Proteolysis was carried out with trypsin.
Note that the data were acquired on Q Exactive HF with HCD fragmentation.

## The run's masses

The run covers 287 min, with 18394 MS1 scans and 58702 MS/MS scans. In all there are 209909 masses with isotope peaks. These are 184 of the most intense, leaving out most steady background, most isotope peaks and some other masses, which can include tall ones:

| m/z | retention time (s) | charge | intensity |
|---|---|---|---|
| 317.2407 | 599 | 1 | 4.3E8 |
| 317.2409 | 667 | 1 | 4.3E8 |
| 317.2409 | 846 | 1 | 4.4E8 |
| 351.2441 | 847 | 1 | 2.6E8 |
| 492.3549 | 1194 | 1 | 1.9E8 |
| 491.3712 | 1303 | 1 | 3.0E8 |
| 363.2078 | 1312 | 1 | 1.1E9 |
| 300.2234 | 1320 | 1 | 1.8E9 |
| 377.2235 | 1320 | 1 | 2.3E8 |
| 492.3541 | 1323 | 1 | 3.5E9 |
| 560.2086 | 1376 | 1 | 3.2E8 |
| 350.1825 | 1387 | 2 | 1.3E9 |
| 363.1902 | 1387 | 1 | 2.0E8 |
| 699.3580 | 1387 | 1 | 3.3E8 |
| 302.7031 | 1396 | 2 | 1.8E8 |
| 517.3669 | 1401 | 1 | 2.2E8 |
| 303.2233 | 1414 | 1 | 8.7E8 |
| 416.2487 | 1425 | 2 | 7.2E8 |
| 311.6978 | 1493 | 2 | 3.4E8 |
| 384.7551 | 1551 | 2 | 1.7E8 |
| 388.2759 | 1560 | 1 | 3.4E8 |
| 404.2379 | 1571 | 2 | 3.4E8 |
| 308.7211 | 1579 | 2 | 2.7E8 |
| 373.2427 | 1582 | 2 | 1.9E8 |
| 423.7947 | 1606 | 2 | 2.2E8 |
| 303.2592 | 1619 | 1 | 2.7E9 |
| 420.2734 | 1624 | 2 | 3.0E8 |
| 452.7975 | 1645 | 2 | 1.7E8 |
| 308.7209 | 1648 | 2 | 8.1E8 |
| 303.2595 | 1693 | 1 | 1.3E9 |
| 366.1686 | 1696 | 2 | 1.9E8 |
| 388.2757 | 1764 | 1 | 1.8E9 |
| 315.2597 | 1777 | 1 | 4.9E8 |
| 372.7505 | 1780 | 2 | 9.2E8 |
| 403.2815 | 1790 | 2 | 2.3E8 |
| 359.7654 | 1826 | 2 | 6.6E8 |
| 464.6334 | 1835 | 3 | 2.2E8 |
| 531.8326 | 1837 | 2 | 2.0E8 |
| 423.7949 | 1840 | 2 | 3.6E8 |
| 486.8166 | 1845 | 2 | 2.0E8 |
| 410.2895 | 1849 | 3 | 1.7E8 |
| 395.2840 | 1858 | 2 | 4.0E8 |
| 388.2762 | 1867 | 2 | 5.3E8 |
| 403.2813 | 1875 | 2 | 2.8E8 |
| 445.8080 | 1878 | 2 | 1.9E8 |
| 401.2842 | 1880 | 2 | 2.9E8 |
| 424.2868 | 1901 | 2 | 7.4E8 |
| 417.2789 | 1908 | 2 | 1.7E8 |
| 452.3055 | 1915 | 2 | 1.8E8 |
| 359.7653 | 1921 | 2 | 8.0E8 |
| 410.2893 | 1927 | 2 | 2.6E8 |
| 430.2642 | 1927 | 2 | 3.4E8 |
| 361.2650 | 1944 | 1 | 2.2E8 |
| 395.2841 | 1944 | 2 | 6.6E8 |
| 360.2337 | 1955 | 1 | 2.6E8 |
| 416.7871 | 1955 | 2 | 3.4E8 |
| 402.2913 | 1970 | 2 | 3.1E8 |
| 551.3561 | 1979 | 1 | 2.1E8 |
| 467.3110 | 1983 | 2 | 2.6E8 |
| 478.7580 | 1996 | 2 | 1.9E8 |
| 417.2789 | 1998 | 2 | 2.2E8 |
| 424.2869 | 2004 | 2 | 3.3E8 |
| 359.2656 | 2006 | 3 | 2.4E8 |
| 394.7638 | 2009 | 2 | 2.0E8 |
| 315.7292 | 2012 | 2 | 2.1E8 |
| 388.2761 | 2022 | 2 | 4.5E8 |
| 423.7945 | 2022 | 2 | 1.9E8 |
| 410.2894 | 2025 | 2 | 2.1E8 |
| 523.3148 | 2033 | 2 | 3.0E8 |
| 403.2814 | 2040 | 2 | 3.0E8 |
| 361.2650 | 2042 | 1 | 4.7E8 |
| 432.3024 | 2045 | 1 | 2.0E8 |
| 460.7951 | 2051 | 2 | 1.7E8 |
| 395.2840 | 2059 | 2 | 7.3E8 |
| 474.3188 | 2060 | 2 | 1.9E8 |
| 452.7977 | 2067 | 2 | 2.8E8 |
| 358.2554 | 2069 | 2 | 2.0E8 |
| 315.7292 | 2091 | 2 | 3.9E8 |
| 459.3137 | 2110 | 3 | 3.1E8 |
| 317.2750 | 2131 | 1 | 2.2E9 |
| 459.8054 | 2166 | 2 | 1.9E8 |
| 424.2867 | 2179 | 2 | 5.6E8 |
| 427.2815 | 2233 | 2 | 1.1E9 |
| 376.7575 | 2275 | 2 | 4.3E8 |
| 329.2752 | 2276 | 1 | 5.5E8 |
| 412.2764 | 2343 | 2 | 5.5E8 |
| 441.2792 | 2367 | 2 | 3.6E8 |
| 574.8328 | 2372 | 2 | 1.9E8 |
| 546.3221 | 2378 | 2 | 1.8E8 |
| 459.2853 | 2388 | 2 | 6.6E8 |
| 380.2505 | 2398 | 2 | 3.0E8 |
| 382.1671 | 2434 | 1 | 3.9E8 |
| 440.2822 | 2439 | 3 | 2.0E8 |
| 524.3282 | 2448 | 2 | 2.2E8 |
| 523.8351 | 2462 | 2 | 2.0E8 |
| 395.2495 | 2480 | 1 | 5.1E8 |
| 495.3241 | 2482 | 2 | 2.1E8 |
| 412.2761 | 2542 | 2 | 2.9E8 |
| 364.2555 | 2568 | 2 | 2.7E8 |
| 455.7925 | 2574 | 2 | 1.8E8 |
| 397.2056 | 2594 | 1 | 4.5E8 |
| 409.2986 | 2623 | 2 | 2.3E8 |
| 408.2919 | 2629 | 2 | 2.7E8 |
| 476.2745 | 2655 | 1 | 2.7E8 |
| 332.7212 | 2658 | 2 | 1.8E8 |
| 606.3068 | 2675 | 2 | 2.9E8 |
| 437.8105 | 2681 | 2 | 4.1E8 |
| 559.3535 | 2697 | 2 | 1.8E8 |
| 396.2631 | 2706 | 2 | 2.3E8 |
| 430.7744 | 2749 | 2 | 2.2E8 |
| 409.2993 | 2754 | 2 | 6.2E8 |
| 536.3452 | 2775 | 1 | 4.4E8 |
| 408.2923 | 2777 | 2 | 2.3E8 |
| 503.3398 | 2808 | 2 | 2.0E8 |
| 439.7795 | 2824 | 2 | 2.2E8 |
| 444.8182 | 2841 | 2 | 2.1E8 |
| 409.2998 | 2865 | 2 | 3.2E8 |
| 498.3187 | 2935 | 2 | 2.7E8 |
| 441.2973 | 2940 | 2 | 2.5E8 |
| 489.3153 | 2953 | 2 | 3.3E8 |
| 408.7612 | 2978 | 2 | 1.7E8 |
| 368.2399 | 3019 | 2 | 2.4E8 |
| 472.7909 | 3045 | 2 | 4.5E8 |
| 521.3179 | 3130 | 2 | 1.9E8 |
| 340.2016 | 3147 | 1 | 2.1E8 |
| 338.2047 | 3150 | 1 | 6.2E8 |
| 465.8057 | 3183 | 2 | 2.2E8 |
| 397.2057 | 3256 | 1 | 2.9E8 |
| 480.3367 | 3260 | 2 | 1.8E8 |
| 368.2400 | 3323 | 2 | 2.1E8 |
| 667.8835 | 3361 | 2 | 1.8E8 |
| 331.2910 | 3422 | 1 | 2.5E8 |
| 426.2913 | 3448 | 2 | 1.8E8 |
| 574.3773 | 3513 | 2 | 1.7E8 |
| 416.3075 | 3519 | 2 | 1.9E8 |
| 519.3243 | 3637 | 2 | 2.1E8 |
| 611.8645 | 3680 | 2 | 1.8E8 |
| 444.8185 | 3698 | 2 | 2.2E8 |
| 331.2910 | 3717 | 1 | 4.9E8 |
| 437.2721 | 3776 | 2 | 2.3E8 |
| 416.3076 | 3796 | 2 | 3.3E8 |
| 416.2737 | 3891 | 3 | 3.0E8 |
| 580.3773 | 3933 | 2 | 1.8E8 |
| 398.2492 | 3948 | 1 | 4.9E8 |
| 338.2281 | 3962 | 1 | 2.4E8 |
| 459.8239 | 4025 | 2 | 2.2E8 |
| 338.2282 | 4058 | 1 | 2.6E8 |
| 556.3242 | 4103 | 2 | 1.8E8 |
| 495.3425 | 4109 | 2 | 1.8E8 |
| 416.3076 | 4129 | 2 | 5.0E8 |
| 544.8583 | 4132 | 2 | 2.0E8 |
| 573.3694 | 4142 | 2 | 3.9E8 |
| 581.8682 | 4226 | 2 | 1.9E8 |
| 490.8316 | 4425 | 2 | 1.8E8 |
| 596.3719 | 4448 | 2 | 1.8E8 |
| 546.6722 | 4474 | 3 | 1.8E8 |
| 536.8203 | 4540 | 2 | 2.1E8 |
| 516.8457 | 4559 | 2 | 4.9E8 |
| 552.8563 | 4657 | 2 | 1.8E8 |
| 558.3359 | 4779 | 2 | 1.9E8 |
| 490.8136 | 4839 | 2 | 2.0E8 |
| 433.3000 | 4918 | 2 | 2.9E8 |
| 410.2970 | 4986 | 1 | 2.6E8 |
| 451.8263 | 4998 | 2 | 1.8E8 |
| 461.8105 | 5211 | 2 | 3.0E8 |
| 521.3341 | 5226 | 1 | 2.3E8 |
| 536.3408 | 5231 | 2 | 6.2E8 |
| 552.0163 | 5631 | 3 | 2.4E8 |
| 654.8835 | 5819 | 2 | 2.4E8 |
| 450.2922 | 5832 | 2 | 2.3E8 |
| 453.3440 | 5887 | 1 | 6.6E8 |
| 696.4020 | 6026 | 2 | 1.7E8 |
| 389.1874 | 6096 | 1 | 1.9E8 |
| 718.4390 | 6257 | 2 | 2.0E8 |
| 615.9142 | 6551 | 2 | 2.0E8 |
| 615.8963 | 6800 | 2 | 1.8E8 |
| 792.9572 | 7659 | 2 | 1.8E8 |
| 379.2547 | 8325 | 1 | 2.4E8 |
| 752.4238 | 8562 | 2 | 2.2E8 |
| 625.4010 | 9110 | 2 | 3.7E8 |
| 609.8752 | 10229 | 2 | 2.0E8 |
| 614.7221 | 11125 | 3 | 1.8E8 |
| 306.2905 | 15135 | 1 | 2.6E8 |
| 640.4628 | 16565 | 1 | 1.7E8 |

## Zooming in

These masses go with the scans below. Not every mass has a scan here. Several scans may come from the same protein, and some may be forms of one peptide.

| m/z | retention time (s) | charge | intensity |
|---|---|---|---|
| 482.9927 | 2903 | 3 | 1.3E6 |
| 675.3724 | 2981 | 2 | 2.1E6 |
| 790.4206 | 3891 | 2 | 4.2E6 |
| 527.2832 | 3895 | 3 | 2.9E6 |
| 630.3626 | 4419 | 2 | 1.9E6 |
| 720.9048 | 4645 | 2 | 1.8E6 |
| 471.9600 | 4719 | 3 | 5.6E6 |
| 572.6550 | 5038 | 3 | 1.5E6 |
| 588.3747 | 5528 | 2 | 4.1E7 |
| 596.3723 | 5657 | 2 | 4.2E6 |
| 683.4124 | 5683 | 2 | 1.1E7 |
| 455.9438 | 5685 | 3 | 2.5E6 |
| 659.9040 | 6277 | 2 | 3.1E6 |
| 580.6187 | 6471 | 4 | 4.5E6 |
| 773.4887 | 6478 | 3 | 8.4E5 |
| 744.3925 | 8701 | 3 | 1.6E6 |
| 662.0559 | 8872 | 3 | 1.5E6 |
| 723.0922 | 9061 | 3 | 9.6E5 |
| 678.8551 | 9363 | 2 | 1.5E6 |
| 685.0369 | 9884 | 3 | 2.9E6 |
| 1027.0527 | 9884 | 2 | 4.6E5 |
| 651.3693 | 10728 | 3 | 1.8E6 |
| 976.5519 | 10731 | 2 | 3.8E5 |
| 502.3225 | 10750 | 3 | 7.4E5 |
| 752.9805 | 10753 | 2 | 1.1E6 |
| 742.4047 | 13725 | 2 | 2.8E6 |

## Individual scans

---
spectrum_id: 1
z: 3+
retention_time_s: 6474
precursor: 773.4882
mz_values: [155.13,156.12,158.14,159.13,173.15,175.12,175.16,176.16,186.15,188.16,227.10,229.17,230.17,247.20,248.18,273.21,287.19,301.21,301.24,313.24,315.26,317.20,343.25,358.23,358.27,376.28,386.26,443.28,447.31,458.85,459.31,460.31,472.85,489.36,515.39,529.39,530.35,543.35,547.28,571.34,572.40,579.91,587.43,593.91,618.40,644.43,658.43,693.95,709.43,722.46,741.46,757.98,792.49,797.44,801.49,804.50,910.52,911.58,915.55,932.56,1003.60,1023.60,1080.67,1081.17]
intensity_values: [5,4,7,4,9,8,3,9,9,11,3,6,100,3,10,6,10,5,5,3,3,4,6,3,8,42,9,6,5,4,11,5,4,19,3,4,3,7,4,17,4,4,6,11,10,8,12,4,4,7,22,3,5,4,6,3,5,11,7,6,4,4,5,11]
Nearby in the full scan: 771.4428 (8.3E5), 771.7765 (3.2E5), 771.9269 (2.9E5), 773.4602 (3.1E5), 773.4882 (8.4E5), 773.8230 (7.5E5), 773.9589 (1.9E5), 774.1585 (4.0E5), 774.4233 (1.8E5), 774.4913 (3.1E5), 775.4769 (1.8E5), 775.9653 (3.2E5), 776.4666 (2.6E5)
Ions assigned: cleaved tag (230.17); y1 (376.28); y2 (489.36); b5^2 (658.43); b4^2 (593.91); y3 (618.40); y1-18 (358.27); b11^2 (915.55); b7^2 (722.46); b9^2 (801.49); b1 (587.43); y7 (932.56); b9-18^2 (792.49); b3^2 (529.39); y8 (1003.60); b2^2 (472.85); b6^2 (693.95); b8^2 (757.98); y5 (804.50)
Candidate: [+229.1629]-K[+229.1629]K[+229.1629]LEEAGASVELK[+229.1629] (0.99)

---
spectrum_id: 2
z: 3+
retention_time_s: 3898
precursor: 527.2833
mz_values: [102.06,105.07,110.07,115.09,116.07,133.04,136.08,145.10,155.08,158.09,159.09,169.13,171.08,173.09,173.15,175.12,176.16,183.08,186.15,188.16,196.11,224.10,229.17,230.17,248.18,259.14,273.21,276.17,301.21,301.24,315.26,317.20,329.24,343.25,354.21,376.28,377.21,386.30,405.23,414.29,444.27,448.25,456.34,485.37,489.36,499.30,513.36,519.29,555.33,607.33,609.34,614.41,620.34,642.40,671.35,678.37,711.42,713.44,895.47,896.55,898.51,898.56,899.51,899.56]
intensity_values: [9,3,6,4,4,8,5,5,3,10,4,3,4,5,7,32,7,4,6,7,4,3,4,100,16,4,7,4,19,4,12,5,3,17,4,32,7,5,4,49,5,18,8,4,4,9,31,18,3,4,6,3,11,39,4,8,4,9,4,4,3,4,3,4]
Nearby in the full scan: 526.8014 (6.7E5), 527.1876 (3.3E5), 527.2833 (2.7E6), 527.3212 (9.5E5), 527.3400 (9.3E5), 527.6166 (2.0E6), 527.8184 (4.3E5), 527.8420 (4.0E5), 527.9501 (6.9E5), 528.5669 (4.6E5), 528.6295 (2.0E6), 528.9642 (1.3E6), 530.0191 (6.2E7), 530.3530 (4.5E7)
Ions assigned: cleaved tag (230.17); b2 (414.29); b4 (642.40); y1 (175.12); b3 (513.36); b1 (301.21); y5 (519.29); y4 (448.25); y6 (620.34); y1-17 (158.09); Imm-E (102.06); b5 (713.44); Imm-C(cam) (133.04); a1 (273.21); y3 (377.21); a2 (386.30); internal TA-28 (145.10); internal TA (173.09); y2-17 (259.14); y2 (276.17); a3 (485.37); internal TA-18 (155.08); a4 (614.41)
Candidate: [+229.1629]-ALVEASC[+57.0215]TAATTR (0.99)

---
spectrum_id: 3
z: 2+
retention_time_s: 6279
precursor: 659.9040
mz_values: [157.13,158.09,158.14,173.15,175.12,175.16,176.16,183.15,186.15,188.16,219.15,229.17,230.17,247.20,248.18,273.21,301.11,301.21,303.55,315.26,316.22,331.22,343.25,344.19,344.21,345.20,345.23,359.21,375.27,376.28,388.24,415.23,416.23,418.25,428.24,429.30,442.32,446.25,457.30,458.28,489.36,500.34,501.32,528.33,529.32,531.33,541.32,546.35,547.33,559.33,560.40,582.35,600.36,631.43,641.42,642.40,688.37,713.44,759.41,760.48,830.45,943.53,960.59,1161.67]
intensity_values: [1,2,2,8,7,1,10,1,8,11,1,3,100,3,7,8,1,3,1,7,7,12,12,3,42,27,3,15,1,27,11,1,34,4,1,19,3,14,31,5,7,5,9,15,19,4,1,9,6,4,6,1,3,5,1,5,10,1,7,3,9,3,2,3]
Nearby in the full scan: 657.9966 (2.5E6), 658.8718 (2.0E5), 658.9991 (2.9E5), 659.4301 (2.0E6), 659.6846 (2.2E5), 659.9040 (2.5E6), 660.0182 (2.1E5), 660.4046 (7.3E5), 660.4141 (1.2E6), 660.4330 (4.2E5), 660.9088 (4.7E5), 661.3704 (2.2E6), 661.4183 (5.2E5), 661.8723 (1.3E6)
Ions assigned: cleaved tag (230.17); y1 (376.28); b1 (359.21); b2 (446.25); a1 (331.22); b4 (688.37); b6 (830.45); y2 (489.36); y4^2 (316.22); b5 (759.41); y3 (560.40); y4 (631.43); b3 (559.33); a3 (531.33); a2 (418.25); b7 (943.53); y5 (760.48); y7 (960.59); b2-18 (428.24); b3-18 (541.32)
Candidate: [+229.1629]-ESIEAAIK[+229.1629] (0.99)

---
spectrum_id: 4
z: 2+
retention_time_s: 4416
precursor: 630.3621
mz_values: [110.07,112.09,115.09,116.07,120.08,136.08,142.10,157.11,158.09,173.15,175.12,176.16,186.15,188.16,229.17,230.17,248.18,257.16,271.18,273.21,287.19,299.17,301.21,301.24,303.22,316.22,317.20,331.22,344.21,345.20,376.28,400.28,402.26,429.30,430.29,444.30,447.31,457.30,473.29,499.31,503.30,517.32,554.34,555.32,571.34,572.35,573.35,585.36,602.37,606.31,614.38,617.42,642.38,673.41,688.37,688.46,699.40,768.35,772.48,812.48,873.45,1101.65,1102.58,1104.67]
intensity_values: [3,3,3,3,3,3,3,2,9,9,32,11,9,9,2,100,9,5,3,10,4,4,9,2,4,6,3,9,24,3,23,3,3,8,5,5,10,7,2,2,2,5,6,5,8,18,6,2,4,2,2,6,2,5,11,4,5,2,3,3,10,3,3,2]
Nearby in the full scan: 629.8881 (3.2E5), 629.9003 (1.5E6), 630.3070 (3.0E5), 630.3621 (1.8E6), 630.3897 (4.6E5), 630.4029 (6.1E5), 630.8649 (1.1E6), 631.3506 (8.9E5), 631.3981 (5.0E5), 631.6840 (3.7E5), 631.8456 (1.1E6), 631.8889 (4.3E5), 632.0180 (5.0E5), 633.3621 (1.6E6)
Ions assigned: cleaved tag (230.17); y1 (175.12); y5 (572.35); b4 (688.37); b6 (873.45); y1-17 (158.09); b1 (331.22); b3 (573.35); b2 (444.30); y2-17 (257.16); internal QGL (299.17); a1 (303.22); Imm-R-17 (112.09); y1-18 (157.11)
Candidate: [+229.1629]-TLEDQGLVR (0.99)

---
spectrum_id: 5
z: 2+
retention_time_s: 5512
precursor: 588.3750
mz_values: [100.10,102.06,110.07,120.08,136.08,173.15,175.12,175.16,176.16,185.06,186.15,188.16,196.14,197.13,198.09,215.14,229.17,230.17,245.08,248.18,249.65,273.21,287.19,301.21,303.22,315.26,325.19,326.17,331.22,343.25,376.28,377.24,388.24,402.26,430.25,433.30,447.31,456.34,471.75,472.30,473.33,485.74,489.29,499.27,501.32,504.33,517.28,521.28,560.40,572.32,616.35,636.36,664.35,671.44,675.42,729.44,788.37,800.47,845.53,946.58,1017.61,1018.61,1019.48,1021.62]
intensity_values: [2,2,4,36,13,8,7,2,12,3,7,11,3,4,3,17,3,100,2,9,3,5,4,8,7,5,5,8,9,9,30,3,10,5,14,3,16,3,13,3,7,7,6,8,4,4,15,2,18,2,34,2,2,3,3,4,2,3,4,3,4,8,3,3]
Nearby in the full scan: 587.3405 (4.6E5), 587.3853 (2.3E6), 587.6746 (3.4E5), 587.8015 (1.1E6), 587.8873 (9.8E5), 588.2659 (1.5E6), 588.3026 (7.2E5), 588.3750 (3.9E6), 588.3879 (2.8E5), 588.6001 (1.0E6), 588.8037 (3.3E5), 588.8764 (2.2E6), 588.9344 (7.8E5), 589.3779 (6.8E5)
Ions assigned: cleaved tag (230.17); b4 (616.35); y1 (376.28); y3 (560.40); y2 (447.31); b2 (388.24); b1 (331.22); a1 (303.22); a3 (473.33); b5 (729.44); b3 (501.32); y6 (845.53); b6 (800.47); y4 (675.42)
Candidate: [+229.1629]-TGLDIAK[+229.1629] (0.99)

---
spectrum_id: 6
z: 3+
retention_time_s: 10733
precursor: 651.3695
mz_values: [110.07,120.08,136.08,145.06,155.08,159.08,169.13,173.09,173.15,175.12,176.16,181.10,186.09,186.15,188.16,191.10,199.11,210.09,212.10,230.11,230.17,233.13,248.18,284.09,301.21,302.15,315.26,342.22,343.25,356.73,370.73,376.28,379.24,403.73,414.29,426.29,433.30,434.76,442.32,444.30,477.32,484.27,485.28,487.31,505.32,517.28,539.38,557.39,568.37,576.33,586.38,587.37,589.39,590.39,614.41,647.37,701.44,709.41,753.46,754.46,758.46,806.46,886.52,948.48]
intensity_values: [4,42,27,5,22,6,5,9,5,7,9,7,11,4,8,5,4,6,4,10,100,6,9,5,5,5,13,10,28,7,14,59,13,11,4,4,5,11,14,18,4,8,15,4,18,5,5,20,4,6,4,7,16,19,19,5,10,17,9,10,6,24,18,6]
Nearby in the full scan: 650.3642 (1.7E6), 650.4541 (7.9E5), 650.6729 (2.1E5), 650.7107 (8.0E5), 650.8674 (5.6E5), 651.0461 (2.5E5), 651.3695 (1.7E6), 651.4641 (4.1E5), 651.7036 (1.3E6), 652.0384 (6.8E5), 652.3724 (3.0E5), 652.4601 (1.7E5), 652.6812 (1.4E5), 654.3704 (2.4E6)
Ions assigned: cleaved tag (230.17); y1 (376.28); Imm-F (120.08); b1 (343.25); y5 (806.46); b3 (557.39); b4 (614.41); b2 (444.30); y2 (505.32); b7 (886.52); y4 (709.41); a1 (315.26); y5^2 (403.73); b5 (701.44); b6 (758.46); b3-18 (539.38); internal PGF (302.15); b2-18 (426.29); y2-18 (487.31)
Candidate: [+229.1629]-LTLGSGQM[+15.9949]IPGFEK[+229.1629] (0.99)

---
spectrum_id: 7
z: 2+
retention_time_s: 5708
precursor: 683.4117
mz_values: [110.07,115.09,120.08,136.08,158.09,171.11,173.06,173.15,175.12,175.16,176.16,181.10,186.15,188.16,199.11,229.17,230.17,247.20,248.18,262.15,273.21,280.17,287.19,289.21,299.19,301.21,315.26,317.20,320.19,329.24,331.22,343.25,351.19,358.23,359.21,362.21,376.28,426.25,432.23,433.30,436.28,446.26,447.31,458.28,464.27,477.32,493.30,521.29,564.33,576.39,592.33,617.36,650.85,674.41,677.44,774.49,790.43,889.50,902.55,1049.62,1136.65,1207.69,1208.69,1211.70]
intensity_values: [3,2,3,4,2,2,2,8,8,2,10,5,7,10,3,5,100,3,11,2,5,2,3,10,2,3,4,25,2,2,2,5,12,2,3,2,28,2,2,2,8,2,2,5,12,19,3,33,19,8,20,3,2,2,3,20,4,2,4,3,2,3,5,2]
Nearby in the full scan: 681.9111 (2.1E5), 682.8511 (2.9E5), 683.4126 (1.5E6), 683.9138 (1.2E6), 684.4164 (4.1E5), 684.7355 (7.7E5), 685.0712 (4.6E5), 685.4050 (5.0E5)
Ions assigned: cleaved tag (230.17); b3 (521.29); y1 (376.28); b1 (317.20); b4 (592.33); y5 (774.49); y2 (477.32); a4 (564.33); b2 (464.27); a1 (289.21); a2 (436.28); y3 (576.39); internal PT-18 (181.10); b6 (790.43); y7 (902.55); Imm-F (120.08); internal PT (199.11); y8 (1049.62); y4 (677.44); a3 (493.30); p-18^2 (674.41); b7 (889.50); b2-18 (446.26); internal PT-28 (171.11)
Candidate: [+229.1629]-SFGAPTVTK[+229.1629] (0.99)

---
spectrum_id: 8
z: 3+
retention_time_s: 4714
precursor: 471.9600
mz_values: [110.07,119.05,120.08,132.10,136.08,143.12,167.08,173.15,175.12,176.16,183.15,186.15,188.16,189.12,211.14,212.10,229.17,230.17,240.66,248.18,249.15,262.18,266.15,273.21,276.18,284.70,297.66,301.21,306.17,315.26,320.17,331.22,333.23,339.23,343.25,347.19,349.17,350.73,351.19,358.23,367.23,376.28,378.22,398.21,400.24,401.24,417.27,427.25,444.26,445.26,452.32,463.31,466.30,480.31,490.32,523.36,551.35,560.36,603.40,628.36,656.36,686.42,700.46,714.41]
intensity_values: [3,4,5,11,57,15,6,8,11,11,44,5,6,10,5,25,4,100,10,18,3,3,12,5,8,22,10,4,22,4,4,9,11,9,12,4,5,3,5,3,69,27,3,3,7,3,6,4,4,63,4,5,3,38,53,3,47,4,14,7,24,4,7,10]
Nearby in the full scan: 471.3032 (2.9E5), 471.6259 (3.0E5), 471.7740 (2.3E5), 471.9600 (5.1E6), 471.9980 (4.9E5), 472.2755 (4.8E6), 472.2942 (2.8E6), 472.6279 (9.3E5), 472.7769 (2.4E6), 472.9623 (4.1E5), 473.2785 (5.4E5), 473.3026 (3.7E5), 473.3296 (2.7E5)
Ions assigned: cleaved tag (230.17); b1 (367.23); Imm-Y (136.08); y2 (490.32); b3 (551.35); b2 (480.31); y1 (376.28); y3 (603.40); b4 (714.41); b2^2 (240.66); a1 (339.23); b3^2 (276.18); y4 (700.46); a2 (452.32); a4 (686.42); Imm-H (110.07); y4^2 (350.73); a3 (523.36)
Candidate: [+229.1629]-HLAYPINK[+229.1629] (0.99)

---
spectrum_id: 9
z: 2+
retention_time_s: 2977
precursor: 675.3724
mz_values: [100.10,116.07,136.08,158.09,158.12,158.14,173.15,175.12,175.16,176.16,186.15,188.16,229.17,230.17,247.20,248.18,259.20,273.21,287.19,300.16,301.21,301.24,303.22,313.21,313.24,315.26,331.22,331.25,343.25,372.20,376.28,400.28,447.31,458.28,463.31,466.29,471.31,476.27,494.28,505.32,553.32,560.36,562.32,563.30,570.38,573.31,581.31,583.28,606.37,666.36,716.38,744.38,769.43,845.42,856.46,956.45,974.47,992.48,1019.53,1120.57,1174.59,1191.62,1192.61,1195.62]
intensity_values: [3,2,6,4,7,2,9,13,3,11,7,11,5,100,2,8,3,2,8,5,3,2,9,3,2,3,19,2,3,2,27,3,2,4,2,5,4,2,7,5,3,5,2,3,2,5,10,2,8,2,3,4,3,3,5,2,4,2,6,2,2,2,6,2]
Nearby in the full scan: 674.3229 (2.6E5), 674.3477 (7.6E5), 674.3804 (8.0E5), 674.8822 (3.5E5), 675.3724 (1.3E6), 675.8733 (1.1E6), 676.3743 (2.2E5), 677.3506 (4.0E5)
Ions assigned: cleaved tag (230.17); y1 (376.28); b1 (331.22); b3 (581.31); a1 (303.22); y3 (606.37); b2 (494.28); Imm-Y (136.08); y6 (1019.53); y2 (505.32); a2 (466.29); y5 (856.46); b4 (744.38); b6 (974.47); a3 (553.32); b3-18 (563.30); a4 (716.38); y4 (769.43); b5 (845.42); p-18^2 (666.36); b2-18 (476.27); b6-18 (956.45)
Candidate: [+229.1629]-TYSYTEK[+229.1629] (0.99)

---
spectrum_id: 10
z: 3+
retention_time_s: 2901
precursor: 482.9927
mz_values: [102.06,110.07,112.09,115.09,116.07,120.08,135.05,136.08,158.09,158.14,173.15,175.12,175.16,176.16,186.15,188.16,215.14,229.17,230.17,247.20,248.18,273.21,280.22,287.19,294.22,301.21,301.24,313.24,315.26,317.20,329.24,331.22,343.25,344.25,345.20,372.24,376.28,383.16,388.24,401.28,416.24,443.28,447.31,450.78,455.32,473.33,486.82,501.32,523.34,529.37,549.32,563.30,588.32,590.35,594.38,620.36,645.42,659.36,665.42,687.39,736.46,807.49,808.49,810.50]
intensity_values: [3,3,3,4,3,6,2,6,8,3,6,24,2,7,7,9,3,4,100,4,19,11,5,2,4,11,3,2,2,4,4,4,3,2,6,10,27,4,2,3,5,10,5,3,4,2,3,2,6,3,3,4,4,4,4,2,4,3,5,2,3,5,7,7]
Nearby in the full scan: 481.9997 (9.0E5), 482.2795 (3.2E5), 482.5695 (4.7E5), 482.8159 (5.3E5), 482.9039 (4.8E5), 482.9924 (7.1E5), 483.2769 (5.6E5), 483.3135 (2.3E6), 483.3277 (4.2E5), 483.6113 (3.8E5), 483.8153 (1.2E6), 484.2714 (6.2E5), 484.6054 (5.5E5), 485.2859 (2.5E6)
Ions assigned: cleaved tag (230.17); y1 (376.28); b1^2 (294.22); b3^2 (401.28); b5^2 (486.82)
Candidate: [+229.1629]-K[+229.1629]LTGNVK[+229.1629] (0.60) / [+229.1629]-IK[+229.1629]TAQAK[+229.1629] (0.10) / [+229.1629]-AAAK[+229.1629]LSAK[+229.1629] (0.10)
More than one sequence is compatible with the scan.

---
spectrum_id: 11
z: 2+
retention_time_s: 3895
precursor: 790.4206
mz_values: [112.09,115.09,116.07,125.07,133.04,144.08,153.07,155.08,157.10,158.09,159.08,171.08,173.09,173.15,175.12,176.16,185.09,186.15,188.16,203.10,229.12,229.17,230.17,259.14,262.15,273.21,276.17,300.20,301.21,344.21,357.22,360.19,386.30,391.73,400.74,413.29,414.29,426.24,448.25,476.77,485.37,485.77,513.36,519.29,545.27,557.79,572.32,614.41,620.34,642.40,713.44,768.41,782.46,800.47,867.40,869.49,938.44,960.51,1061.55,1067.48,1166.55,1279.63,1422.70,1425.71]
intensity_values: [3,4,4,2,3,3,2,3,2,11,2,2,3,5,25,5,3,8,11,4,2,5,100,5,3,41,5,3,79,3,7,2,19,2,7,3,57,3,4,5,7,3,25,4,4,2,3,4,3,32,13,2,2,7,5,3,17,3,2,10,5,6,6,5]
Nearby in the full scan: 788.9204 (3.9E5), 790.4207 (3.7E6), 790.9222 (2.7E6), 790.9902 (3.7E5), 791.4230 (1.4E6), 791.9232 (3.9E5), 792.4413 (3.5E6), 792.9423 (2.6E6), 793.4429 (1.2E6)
The same neutral mass as scan 2, at another charge and at about the same time. Shared peaks include that scan's b3, b4, b5, y1, y2, y4, y5 and y6.
Ions assigned: cleaved tag (230.17); b1 (301.21); b2 (414.29); a1 (273.21); b4 (642.40); y1 (175.12); b3 (513.36); a2 (386.30); y9 (938.44); b5 (713.44); y1-17 (158.09); y10 (1067.48); a3 (485.37); b6 (800.47); y12 (1279.63); y11 (1166.55); y2-17 (259.14); y8 (867.40); y2 (276.17); y5 (519.29); internal TT (203.10); y4 (448.25); a4 (614.41); internal TT-18 (185.09); internal TA (173.09); y6 (620.34); b7 (960.51); Imm-C(cam) (133.04); internal TA-18 (155.08); Imm-R-17 (112.09); internal VE (229.12); b6-18 (782.46); internal AS (159.08); y3-17 (360.19); b8 (1061.55)
Candidate: [+229.1629]-ALVEASC[+57.0215]TAATTR (0.99)

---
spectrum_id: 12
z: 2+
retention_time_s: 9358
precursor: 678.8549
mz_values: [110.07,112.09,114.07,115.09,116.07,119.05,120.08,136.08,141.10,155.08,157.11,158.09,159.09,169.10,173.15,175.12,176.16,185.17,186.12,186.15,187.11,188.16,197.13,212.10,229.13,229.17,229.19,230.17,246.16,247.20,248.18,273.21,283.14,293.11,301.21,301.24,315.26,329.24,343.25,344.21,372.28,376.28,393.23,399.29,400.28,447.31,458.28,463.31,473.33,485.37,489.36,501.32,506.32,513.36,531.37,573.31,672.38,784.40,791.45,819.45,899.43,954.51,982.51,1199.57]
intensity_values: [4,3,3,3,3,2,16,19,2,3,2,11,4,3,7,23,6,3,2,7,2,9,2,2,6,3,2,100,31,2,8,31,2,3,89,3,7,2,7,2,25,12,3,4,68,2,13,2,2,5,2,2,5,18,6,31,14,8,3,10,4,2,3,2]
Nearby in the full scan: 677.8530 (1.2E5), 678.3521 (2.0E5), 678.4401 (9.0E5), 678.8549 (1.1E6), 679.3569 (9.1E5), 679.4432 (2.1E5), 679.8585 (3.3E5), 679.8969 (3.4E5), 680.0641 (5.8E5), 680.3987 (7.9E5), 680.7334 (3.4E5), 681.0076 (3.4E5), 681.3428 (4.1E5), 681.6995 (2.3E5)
Ions assigned: cleaved tag (230.17); y2 (246.16); b3 (573.31); y1 (175.12); Imm-Y (136.08); Imm-F (120.08); b4 (672.38); b2 (458.28); y1-17 (158.09); b5 (819.45); y6 (784.40); b1 (343.25); a1 (315.26); y2-17 (229.13); y7 (899.43); b6 (982.51); Imm-R-17 (112.09); a5 (791.45); y1-18 (157.11); a6 (954.51)
Candidate: [+229.1629]-IDDVFYEAR (0.99)

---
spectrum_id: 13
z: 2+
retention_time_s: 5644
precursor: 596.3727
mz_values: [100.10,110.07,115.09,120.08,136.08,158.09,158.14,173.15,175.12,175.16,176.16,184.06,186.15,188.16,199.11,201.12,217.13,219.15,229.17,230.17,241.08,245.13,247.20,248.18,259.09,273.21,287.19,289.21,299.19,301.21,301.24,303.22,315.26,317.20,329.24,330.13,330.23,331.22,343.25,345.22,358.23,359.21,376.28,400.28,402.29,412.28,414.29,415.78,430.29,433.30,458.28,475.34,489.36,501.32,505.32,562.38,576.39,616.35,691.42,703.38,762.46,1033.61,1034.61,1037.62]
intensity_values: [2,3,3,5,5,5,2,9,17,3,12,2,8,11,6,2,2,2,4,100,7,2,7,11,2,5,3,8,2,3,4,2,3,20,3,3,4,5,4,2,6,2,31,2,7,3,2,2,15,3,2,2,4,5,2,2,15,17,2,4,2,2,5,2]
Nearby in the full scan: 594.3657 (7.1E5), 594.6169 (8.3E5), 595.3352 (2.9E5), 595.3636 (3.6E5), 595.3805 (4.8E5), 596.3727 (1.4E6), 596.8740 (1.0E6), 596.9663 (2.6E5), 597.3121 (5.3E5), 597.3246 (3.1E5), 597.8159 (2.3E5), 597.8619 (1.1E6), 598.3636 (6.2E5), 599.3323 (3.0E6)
Ions assigned: cleaved tag (230.17); y1 (376.28); b1 (317.20); b4 (616.35); y3 (576.39); b2 (430.29); a1 (289.21); a2 (402.29); b3 (501.32); y2 (489.36); b5 (703.38); b2-18 (412.28); y5 (762.46); y4 (691.42)
Candidate: [+229.1629]-SLADSLK[+229.1629] (0.99)

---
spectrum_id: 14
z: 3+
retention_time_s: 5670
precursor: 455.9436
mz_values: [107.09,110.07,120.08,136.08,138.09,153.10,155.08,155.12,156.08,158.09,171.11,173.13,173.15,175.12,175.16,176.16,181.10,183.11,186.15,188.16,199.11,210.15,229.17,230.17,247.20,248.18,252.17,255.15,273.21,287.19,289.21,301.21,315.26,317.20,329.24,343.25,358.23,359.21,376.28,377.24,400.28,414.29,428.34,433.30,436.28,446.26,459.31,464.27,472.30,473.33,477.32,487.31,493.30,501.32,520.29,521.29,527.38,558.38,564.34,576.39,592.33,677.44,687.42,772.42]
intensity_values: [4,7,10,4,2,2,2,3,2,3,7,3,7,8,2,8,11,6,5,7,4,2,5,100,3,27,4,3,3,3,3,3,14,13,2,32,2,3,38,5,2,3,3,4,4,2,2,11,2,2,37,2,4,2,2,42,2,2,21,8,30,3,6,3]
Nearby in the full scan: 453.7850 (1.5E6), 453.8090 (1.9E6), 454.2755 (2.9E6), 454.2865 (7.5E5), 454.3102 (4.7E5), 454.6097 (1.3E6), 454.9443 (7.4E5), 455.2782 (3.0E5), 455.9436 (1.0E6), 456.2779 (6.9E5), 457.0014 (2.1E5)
The same neutral mass as scan 7, at another charge. Recurring here: that scan's b1, b2, b3, b4, y1, y2, y3 and y4.
Ions assigned: cleaved tag (230.17); b3 (521.29); y1 (376.28); y2 (477.32); b4 (592.33); a4 (564.34); b1 (317.20); b2 (464.27); Imm-F (120.08); y3 (576.39); a2 (436.28); a3 (493.30); a1 (289.21); y4 (677.44); b6-18 (772.42); y2-18 (459.31); y3-18 (558.38); b2-18 (446.26)
Candidate: [+229.1629]-SFGAPTVTK[+229.1629] (0.99)

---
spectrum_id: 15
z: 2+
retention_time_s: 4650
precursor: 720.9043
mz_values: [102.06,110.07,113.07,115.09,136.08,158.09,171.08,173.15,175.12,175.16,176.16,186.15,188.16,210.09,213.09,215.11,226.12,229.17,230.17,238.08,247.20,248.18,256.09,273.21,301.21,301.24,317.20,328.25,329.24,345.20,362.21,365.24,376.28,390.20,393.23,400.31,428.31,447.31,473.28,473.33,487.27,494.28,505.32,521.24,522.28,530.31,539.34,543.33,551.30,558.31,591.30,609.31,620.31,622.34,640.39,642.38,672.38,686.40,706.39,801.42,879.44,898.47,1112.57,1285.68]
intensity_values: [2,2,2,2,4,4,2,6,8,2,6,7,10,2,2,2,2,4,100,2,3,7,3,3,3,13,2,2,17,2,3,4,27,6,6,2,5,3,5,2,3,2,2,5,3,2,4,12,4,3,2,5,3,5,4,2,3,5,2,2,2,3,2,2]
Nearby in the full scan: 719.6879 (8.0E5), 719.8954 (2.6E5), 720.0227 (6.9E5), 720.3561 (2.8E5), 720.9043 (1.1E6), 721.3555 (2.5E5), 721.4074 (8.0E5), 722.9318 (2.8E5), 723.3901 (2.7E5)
Ions assigned: cleaved tag (230.17); y1 (376.28); b1 (329.24); a1 (301.24); b3 (543.33); b2 (428.31); y3 (640.39); y2 (539.34); Imm-Y (136.08); y5 (898.47); b4 (672.38); b5 (801.42); Imm-E (102.06); a2 (400.31); y7 (1112.57)
Candidate: [+229.1629]-VVDEETYK[+229.1629] (0.99)

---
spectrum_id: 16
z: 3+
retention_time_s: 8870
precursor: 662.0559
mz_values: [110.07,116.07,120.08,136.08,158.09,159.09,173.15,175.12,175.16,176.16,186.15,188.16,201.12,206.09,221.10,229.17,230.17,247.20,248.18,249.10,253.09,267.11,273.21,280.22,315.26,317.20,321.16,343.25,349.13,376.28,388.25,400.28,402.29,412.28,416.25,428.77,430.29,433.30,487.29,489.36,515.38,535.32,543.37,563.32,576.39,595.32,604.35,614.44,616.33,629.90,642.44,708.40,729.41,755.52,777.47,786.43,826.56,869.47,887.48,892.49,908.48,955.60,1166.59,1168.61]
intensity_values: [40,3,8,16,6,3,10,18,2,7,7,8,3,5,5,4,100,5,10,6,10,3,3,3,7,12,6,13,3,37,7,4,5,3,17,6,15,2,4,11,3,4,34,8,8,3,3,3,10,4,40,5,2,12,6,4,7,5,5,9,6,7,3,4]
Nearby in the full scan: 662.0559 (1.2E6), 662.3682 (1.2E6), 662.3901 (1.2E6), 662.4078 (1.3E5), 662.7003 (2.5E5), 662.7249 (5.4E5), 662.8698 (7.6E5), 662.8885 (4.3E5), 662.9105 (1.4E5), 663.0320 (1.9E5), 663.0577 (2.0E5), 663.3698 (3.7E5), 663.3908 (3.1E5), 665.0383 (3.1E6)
Ions assigned: cleaved tag (230.17); Imm-H (110.07); b4 (642.44); y1 (376.28); b3 (543.37); b2 (430.29); b1 (317.20); b5 (755.52); y2 (489.36); internal HD (253.09); y6 (892.49); y3 (576.39); b7 (955.60); b6 (826.56); internal EH-18 (249.10); y5 (777.47); a2 (402.29); a3 (515.38); a4 (614.44); b2-18 (412.28); b9^2 (604.35); internal EH (267.11); internal SL (201.12)
Candidate: [+229.1629]-SILVIAEHDNSSLK[+229.1629] (0.99)

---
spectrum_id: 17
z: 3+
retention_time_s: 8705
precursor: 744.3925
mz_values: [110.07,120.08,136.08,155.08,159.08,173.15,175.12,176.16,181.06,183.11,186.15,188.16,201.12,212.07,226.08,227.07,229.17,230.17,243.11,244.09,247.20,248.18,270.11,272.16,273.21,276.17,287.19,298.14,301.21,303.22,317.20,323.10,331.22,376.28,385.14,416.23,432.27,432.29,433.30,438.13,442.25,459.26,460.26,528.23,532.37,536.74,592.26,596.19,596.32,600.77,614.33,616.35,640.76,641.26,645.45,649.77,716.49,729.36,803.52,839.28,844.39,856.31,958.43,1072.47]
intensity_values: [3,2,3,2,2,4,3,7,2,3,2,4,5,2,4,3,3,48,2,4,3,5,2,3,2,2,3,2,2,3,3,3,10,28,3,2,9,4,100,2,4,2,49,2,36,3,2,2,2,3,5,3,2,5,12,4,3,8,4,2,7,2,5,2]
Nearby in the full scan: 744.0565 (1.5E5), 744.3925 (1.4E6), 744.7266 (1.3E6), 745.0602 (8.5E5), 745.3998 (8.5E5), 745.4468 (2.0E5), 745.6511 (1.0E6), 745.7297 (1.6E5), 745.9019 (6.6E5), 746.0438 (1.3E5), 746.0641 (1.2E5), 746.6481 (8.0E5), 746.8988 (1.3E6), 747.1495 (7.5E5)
Ions assigned: y2 (433.30); b2 (460.26); cleaved tag (230.17); y3 (532.37); y1 (376.28); y4 (645.45); b1 (331.22); a2 (432.27); b5 (729.36); b6 (844.39); b4 (614.33); b7 (958.43); internal IS (201.12); internal QD (244.09); y6 (803.52); b2-18 (442.25); internal PGDD (385.14); y5 (716.49); internal ISA (272.16); internal IS-18 (183.11); a1 (303.22); internal PGD (270.11); b4-18 (596.32); internal PG (155.08); internal NQ (243.11); b8 (1072.47); internal SA (159.08)
Candidate: [+229.1629]-TEPGDDNNQDISALVGK[+229.1629] (0.99)

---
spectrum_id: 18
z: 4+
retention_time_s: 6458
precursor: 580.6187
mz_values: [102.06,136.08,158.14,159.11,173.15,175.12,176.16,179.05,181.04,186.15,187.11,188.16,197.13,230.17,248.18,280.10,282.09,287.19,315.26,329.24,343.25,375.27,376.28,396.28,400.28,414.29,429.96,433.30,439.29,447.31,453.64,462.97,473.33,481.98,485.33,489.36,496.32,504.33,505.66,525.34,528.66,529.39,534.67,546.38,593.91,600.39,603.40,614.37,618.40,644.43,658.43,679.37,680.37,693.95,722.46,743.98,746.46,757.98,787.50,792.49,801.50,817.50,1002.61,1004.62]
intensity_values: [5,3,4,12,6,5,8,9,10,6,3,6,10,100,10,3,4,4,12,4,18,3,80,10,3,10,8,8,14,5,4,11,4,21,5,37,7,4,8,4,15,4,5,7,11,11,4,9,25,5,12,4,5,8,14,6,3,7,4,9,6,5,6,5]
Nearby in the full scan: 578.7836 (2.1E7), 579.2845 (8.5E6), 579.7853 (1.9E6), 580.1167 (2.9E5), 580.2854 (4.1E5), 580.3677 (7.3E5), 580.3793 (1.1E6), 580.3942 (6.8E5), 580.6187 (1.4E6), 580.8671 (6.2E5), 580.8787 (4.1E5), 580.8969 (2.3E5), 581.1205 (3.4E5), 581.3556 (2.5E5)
Ions assigned: cleaved tag (230.17); y1 (376.28); y2 (489.36); y3 (618.40); b7^3 (481.98); b7^2 (722.46); b5^3 (439.29); internal SV-28 (159.11); b5^2 (658.43); b4^2 (593.91); b6^3 (462.97); y3-18 (600.39); b4^3 (396.28); b9-18^2 (792.49); b8^3 (505.66); b6^2 (693.95); b8^2 (757.98); b9^2 (801.50); Imm-E (102.06); b9^3 (534.67); y11-17^2 (679.37); b3^2 (529.39); internal SV (187.11)
Candidate: [+229.1629]-K[+229.1629]K[+229.1629]LEEAGASVELK[+229.1629] as its M+1 isotope (0.99)

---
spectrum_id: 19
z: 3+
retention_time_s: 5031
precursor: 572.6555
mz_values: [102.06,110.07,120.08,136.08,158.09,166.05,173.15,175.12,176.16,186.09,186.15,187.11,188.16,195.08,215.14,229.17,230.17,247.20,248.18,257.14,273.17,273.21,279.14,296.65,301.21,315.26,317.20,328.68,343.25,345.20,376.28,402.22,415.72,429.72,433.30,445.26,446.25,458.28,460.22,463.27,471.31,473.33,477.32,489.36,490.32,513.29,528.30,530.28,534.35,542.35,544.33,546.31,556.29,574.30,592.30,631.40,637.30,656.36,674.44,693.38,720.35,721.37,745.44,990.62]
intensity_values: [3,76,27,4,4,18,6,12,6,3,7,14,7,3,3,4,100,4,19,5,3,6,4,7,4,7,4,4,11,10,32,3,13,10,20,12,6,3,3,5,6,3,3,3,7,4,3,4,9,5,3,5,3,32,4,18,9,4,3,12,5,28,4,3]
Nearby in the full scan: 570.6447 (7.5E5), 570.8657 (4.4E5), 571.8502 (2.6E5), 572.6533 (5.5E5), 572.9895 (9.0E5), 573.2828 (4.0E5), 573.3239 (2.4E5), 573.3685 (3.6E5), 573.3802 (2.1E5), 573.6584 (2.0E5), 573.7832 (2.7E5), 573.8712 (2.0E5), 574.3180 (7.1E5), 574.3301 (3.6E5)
Ions assigned: cleaved tag (230.17); Imm-H (110.07); b3 (574.30); y1 (376.28); b4 (721.37); Imm-F (120.08); y2 (433.30); y4 (631.40); a4 (693.38); b5^2 (429.72); b1 (345.20); y3 (534.35); b2 (446.25); a3 (546.31); y5 (745.44); a1 (317.20); b3-18 (556.29)
Candidate: [+229.1629]-DTQFHINPTGK[+229.1629] (0.99)

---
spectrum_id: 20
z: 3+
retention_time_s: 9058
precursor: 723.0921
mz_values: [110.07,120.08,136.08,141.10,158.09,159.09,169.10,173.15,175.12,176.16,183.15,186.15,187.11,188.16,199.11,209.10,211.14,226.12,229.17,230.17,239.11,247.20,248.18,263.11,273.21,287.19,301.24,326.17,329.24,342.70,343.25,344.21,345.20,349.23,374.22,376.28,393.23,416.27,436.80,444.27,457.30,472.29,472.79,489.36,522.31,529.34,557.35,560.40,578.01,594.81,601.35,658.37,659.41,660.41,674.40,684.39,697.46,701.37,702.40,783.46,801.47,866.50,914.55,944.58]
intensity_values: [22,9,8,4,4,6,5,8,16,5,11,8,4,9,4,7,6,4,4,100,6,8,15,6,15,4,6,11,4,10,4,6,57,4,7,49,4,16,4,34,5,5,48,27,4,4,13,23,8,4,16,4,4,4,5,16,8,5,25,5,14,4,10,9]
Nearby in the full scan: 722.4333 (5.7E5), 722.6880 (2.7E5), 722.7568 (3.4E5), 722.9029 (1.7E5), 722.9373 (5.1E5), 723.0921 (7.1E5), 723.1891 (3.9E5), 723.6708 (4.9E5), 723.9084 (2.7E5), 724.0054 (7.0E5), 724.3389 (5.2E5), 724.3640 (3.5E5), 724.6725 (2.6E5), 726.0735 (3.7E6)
Ions assigned: cleaved tag (230.17); y1 (376.28); y2 (489.36); b5 (702.40); y3 (560.40); Imm-H (110.07); b5-18 (684.39); b4 (601.35); b6 (801.47); internal PLD (326.17); b7 (914.55); y4 (697.46); b2 (374.22); y12^2 (783.46); a5 (674.40); b1 (287.19); y4^2 (349.23)
Candidate: [+229.1629]-GSVQTVIPLDETHAIK[+229.1629] as its M+1 isotope (0.99)

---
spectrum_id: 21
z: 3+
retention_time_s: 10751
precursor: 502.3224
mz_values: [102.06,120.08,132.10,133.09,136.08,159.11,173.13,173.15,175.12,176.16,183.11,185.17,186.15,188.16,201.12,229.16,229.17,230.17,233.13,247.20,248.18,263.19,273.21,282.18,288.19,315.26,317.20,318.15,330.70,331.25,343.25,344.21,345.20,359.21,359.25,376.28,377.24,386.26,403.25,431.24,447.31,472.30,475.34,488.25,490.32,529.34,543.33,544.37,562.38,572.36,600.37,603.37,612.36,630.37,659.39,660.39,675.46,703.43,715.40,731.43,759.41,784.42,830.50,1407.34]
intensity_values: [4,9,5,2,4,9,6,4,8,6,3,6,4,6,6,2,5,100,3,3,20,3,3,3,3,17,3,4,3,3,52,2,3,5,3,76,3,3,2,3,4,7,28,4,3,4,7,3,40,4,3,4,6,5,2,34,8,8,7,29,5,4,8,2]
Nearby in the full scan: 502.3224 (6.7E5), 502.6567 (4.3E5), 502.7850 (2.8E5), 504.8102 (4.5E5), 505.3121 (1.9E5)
Ions assigned: cleaved tag (230.17); y1 (376.28); b1 (343.25); y3 (562.38); b4 (660.39); b5 (731.43); y2 (475.34); a1 (315.26); a5 (703.43); y4 (675.46); b6 (830.50); internal LS-28 (173.13); internal LS (201.12); internal PYG (318.15); Imm-Y (136.08); b3 (603.37); internal LS-18 (183.11); y3-18 (544.37); y1-17 (359.25)
Candidate: [+229.1629]-LPYGAVLSVK[+229.1629] (0.99)

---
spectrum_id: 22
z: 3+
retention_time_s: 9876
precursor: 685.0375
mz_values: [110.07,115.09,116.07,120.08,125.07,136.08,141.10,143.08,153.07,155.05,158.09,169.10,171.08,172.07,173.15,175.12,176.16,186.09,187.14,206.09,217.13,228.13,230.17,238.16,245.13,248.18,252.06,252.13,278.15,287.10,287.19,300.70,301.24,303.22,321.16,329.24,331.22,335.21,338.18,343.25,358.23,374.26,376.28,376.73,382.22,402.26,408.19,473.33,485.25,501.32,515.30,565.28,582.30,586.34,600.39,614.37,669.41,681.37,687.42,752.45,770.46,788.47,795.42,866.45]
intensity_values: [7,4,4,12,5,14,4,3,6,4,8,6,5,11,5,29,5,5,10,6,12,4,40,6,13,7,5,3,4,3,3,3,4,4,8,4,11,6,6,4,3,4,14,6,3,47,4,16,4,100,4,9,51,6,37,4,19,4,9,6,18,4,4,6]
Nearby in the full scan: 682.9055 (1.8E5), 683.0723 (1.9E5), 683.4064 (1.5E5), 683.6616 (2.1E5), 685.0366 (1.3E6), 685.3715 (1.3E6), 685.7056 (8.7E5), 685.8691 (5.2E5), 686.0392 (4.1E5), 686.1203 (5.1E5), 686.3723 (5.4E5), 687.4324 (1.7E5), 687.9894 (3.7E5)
Ions assigned: b3 (501.32); y4 (582.30); b2 (402.26); cleaved tag (230.17); b4 (600.39); y1 (175.12); b5-18 (669.41); b6-18 (770.46); a3 (473.33); Imm-Y (136.08); internal PF (245.13); internal PF-28 (217.13); Imm-F (120.08); internal NG (172.07); b1 (331.22); b5 (687.42); y4-17 (565.28); y1-17 (158.09); y2-17 (321.16); y7 (866.45); y2 (338.18); internal AN (186.09); y5 (681.37); internal PFY (408.19); a2 (374.26); y3 (485.25); y6 (795.42); internal IN (228.13); b6 (788.47); a1 (303.22); internal NGD (287.10)
Candidate: [+229.1629]-TAVVSTINGDANVPFYR (0.99)

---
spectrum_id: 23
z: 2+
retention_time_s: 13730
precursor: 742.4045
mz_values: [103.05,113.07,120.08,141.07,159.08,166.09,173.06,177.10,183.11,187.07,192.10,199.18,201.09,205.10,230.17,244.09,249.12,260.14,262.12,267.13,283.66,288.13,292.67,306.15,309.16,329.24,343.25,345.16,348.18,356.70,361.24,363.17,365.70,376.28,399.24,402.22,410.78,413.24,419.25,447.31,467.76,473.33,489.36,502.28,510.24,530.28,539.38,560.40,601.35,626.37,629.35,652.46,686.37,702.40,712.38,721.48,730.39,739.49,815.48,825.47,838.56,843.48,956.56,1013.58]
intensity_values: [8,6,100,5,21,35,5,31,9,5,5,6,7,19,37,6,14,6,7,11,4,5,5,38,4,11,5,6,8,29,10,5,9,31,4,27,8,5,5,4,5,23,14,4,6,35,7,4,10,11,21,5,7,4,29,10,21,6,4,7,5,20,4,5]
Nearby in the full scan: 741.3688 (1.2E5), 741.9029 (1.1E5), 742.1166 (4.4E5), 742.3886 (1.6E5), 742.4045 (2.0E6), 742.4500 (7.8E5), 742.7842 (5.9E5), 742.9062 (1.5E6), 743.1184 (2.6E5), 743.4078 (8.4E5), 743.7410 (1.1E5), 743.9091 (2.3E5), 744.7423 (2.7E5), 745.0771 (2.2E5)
Ions assigned: Imm-F (120.08); y3-18 (306.15); cleaved tag (230.17); b3 (530.28); y1 (166.09); internal GF-28 (177.10); b5-18 (712.38); b2 (402.22); internal GT (159.08); b5 (730.39); b4 (629.35); b6 (843.48); internal GF (205.10); y2-18 (249.12); y2 (267.13); a4 (601.35); b6-18 (825.47); internal GFG (262.12); y5-18 (510.24); internal DQ (244.09); b8 (1013.58); internal GFGT (363.17); internal GT-18 (141.07); a6 (815.48); b7 (956.56); a3 (502.28); a5 (702.40)
Candidate: [+229.1629]-GDQVTLIGFGTF (0.99)

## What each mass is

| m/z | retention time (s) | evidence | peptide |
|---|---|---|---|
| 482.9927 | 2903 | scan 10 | [+229.1629]-K[+229.1629]LTGNVK[+229.1629] (uncertain) |
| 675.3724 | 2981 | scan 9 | [+229.1629]-TYSYTEK[+229.1629] |
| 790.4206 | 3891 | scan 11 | [+229.1629]-ALVEASC[+57.0215]TAATTR |
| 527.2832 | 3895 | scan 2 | [+229.1629]-ALVEASC[+57.0215]TAATTR |
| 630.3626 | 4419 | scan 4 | [+229.1629]-TLEDQGLVR |
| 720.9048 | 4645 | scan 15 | [+229.1629]-VVDEETYK[+229.1629] |
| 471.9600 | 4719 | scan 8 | [+229.1629]-HLAYPINK[+229.1629] |
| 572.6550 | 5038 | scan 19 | [+229.1629]-DTQFHINPTGK[+229.1629] |
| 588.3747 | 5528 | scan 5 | [+229.1629]-TGLDIAK[+229.1629] |
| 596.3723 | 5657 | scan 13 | [+229.1629]-SLADSLK[+229.1629] |
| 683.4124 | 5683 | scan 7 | [+229.1629]-SFGAPTVTK[+229.1629] |
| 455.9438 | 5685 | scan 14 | [+229.1629]-SFGAPTVTK[+229.1629] |
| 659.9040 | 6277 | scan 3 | [+229.1629]-ESIEAAIK[+229.1629] |
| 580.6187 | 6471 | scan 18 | [+229.1629]-K[+229.1629]K[+229.1629]LEEAGASVELK[+229.1629] as its M+1 isotope |
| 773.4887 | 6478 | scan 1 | [+229.1629]-K[+229.1629]K[+229.1629]LEEAGASVELK[+229.1629] |
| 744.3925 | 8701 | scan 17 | [+229.1629]-TEPGDDNNQDISALVGK[+229.1629] |
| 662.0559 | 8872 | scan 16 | [+229.1629]-SILVIAEHDNSSLK[+229.1629] |
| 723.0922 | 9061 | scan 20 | [+229.1629]-GSVQTVIPLDETHAIK[+229.1629] as its M+1 isotope |
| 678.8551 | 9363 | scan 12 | [+229.1629]-IDDVFYEAR |
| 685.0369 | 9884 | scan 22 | [+229.1629]-TAVVSTINGDANVPFYR |
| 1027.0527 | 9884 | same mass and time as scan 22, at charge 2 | [+229.1629]-TAVVSTINGDANVPFYR |
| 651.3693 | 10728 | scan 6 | [+229.1629]-LTLGSGQM[+15.9949]IPGFEK[+229.1629] |
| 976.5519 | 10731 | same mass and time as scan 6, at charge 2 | [+229.1629]-LTLGSGQM[+15.9949]IPGFEK[+229.1629] |
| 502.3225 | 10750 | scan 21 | [+229.1629]-LPYGAVLSVK[+229.1629] |
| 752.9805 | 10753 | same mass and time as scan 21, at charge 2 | [+229.1629]-LPYGAVLSVK[+229.1629] |
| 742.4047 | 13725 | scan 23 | [+229.1629]-GDQVTLIGFGTF |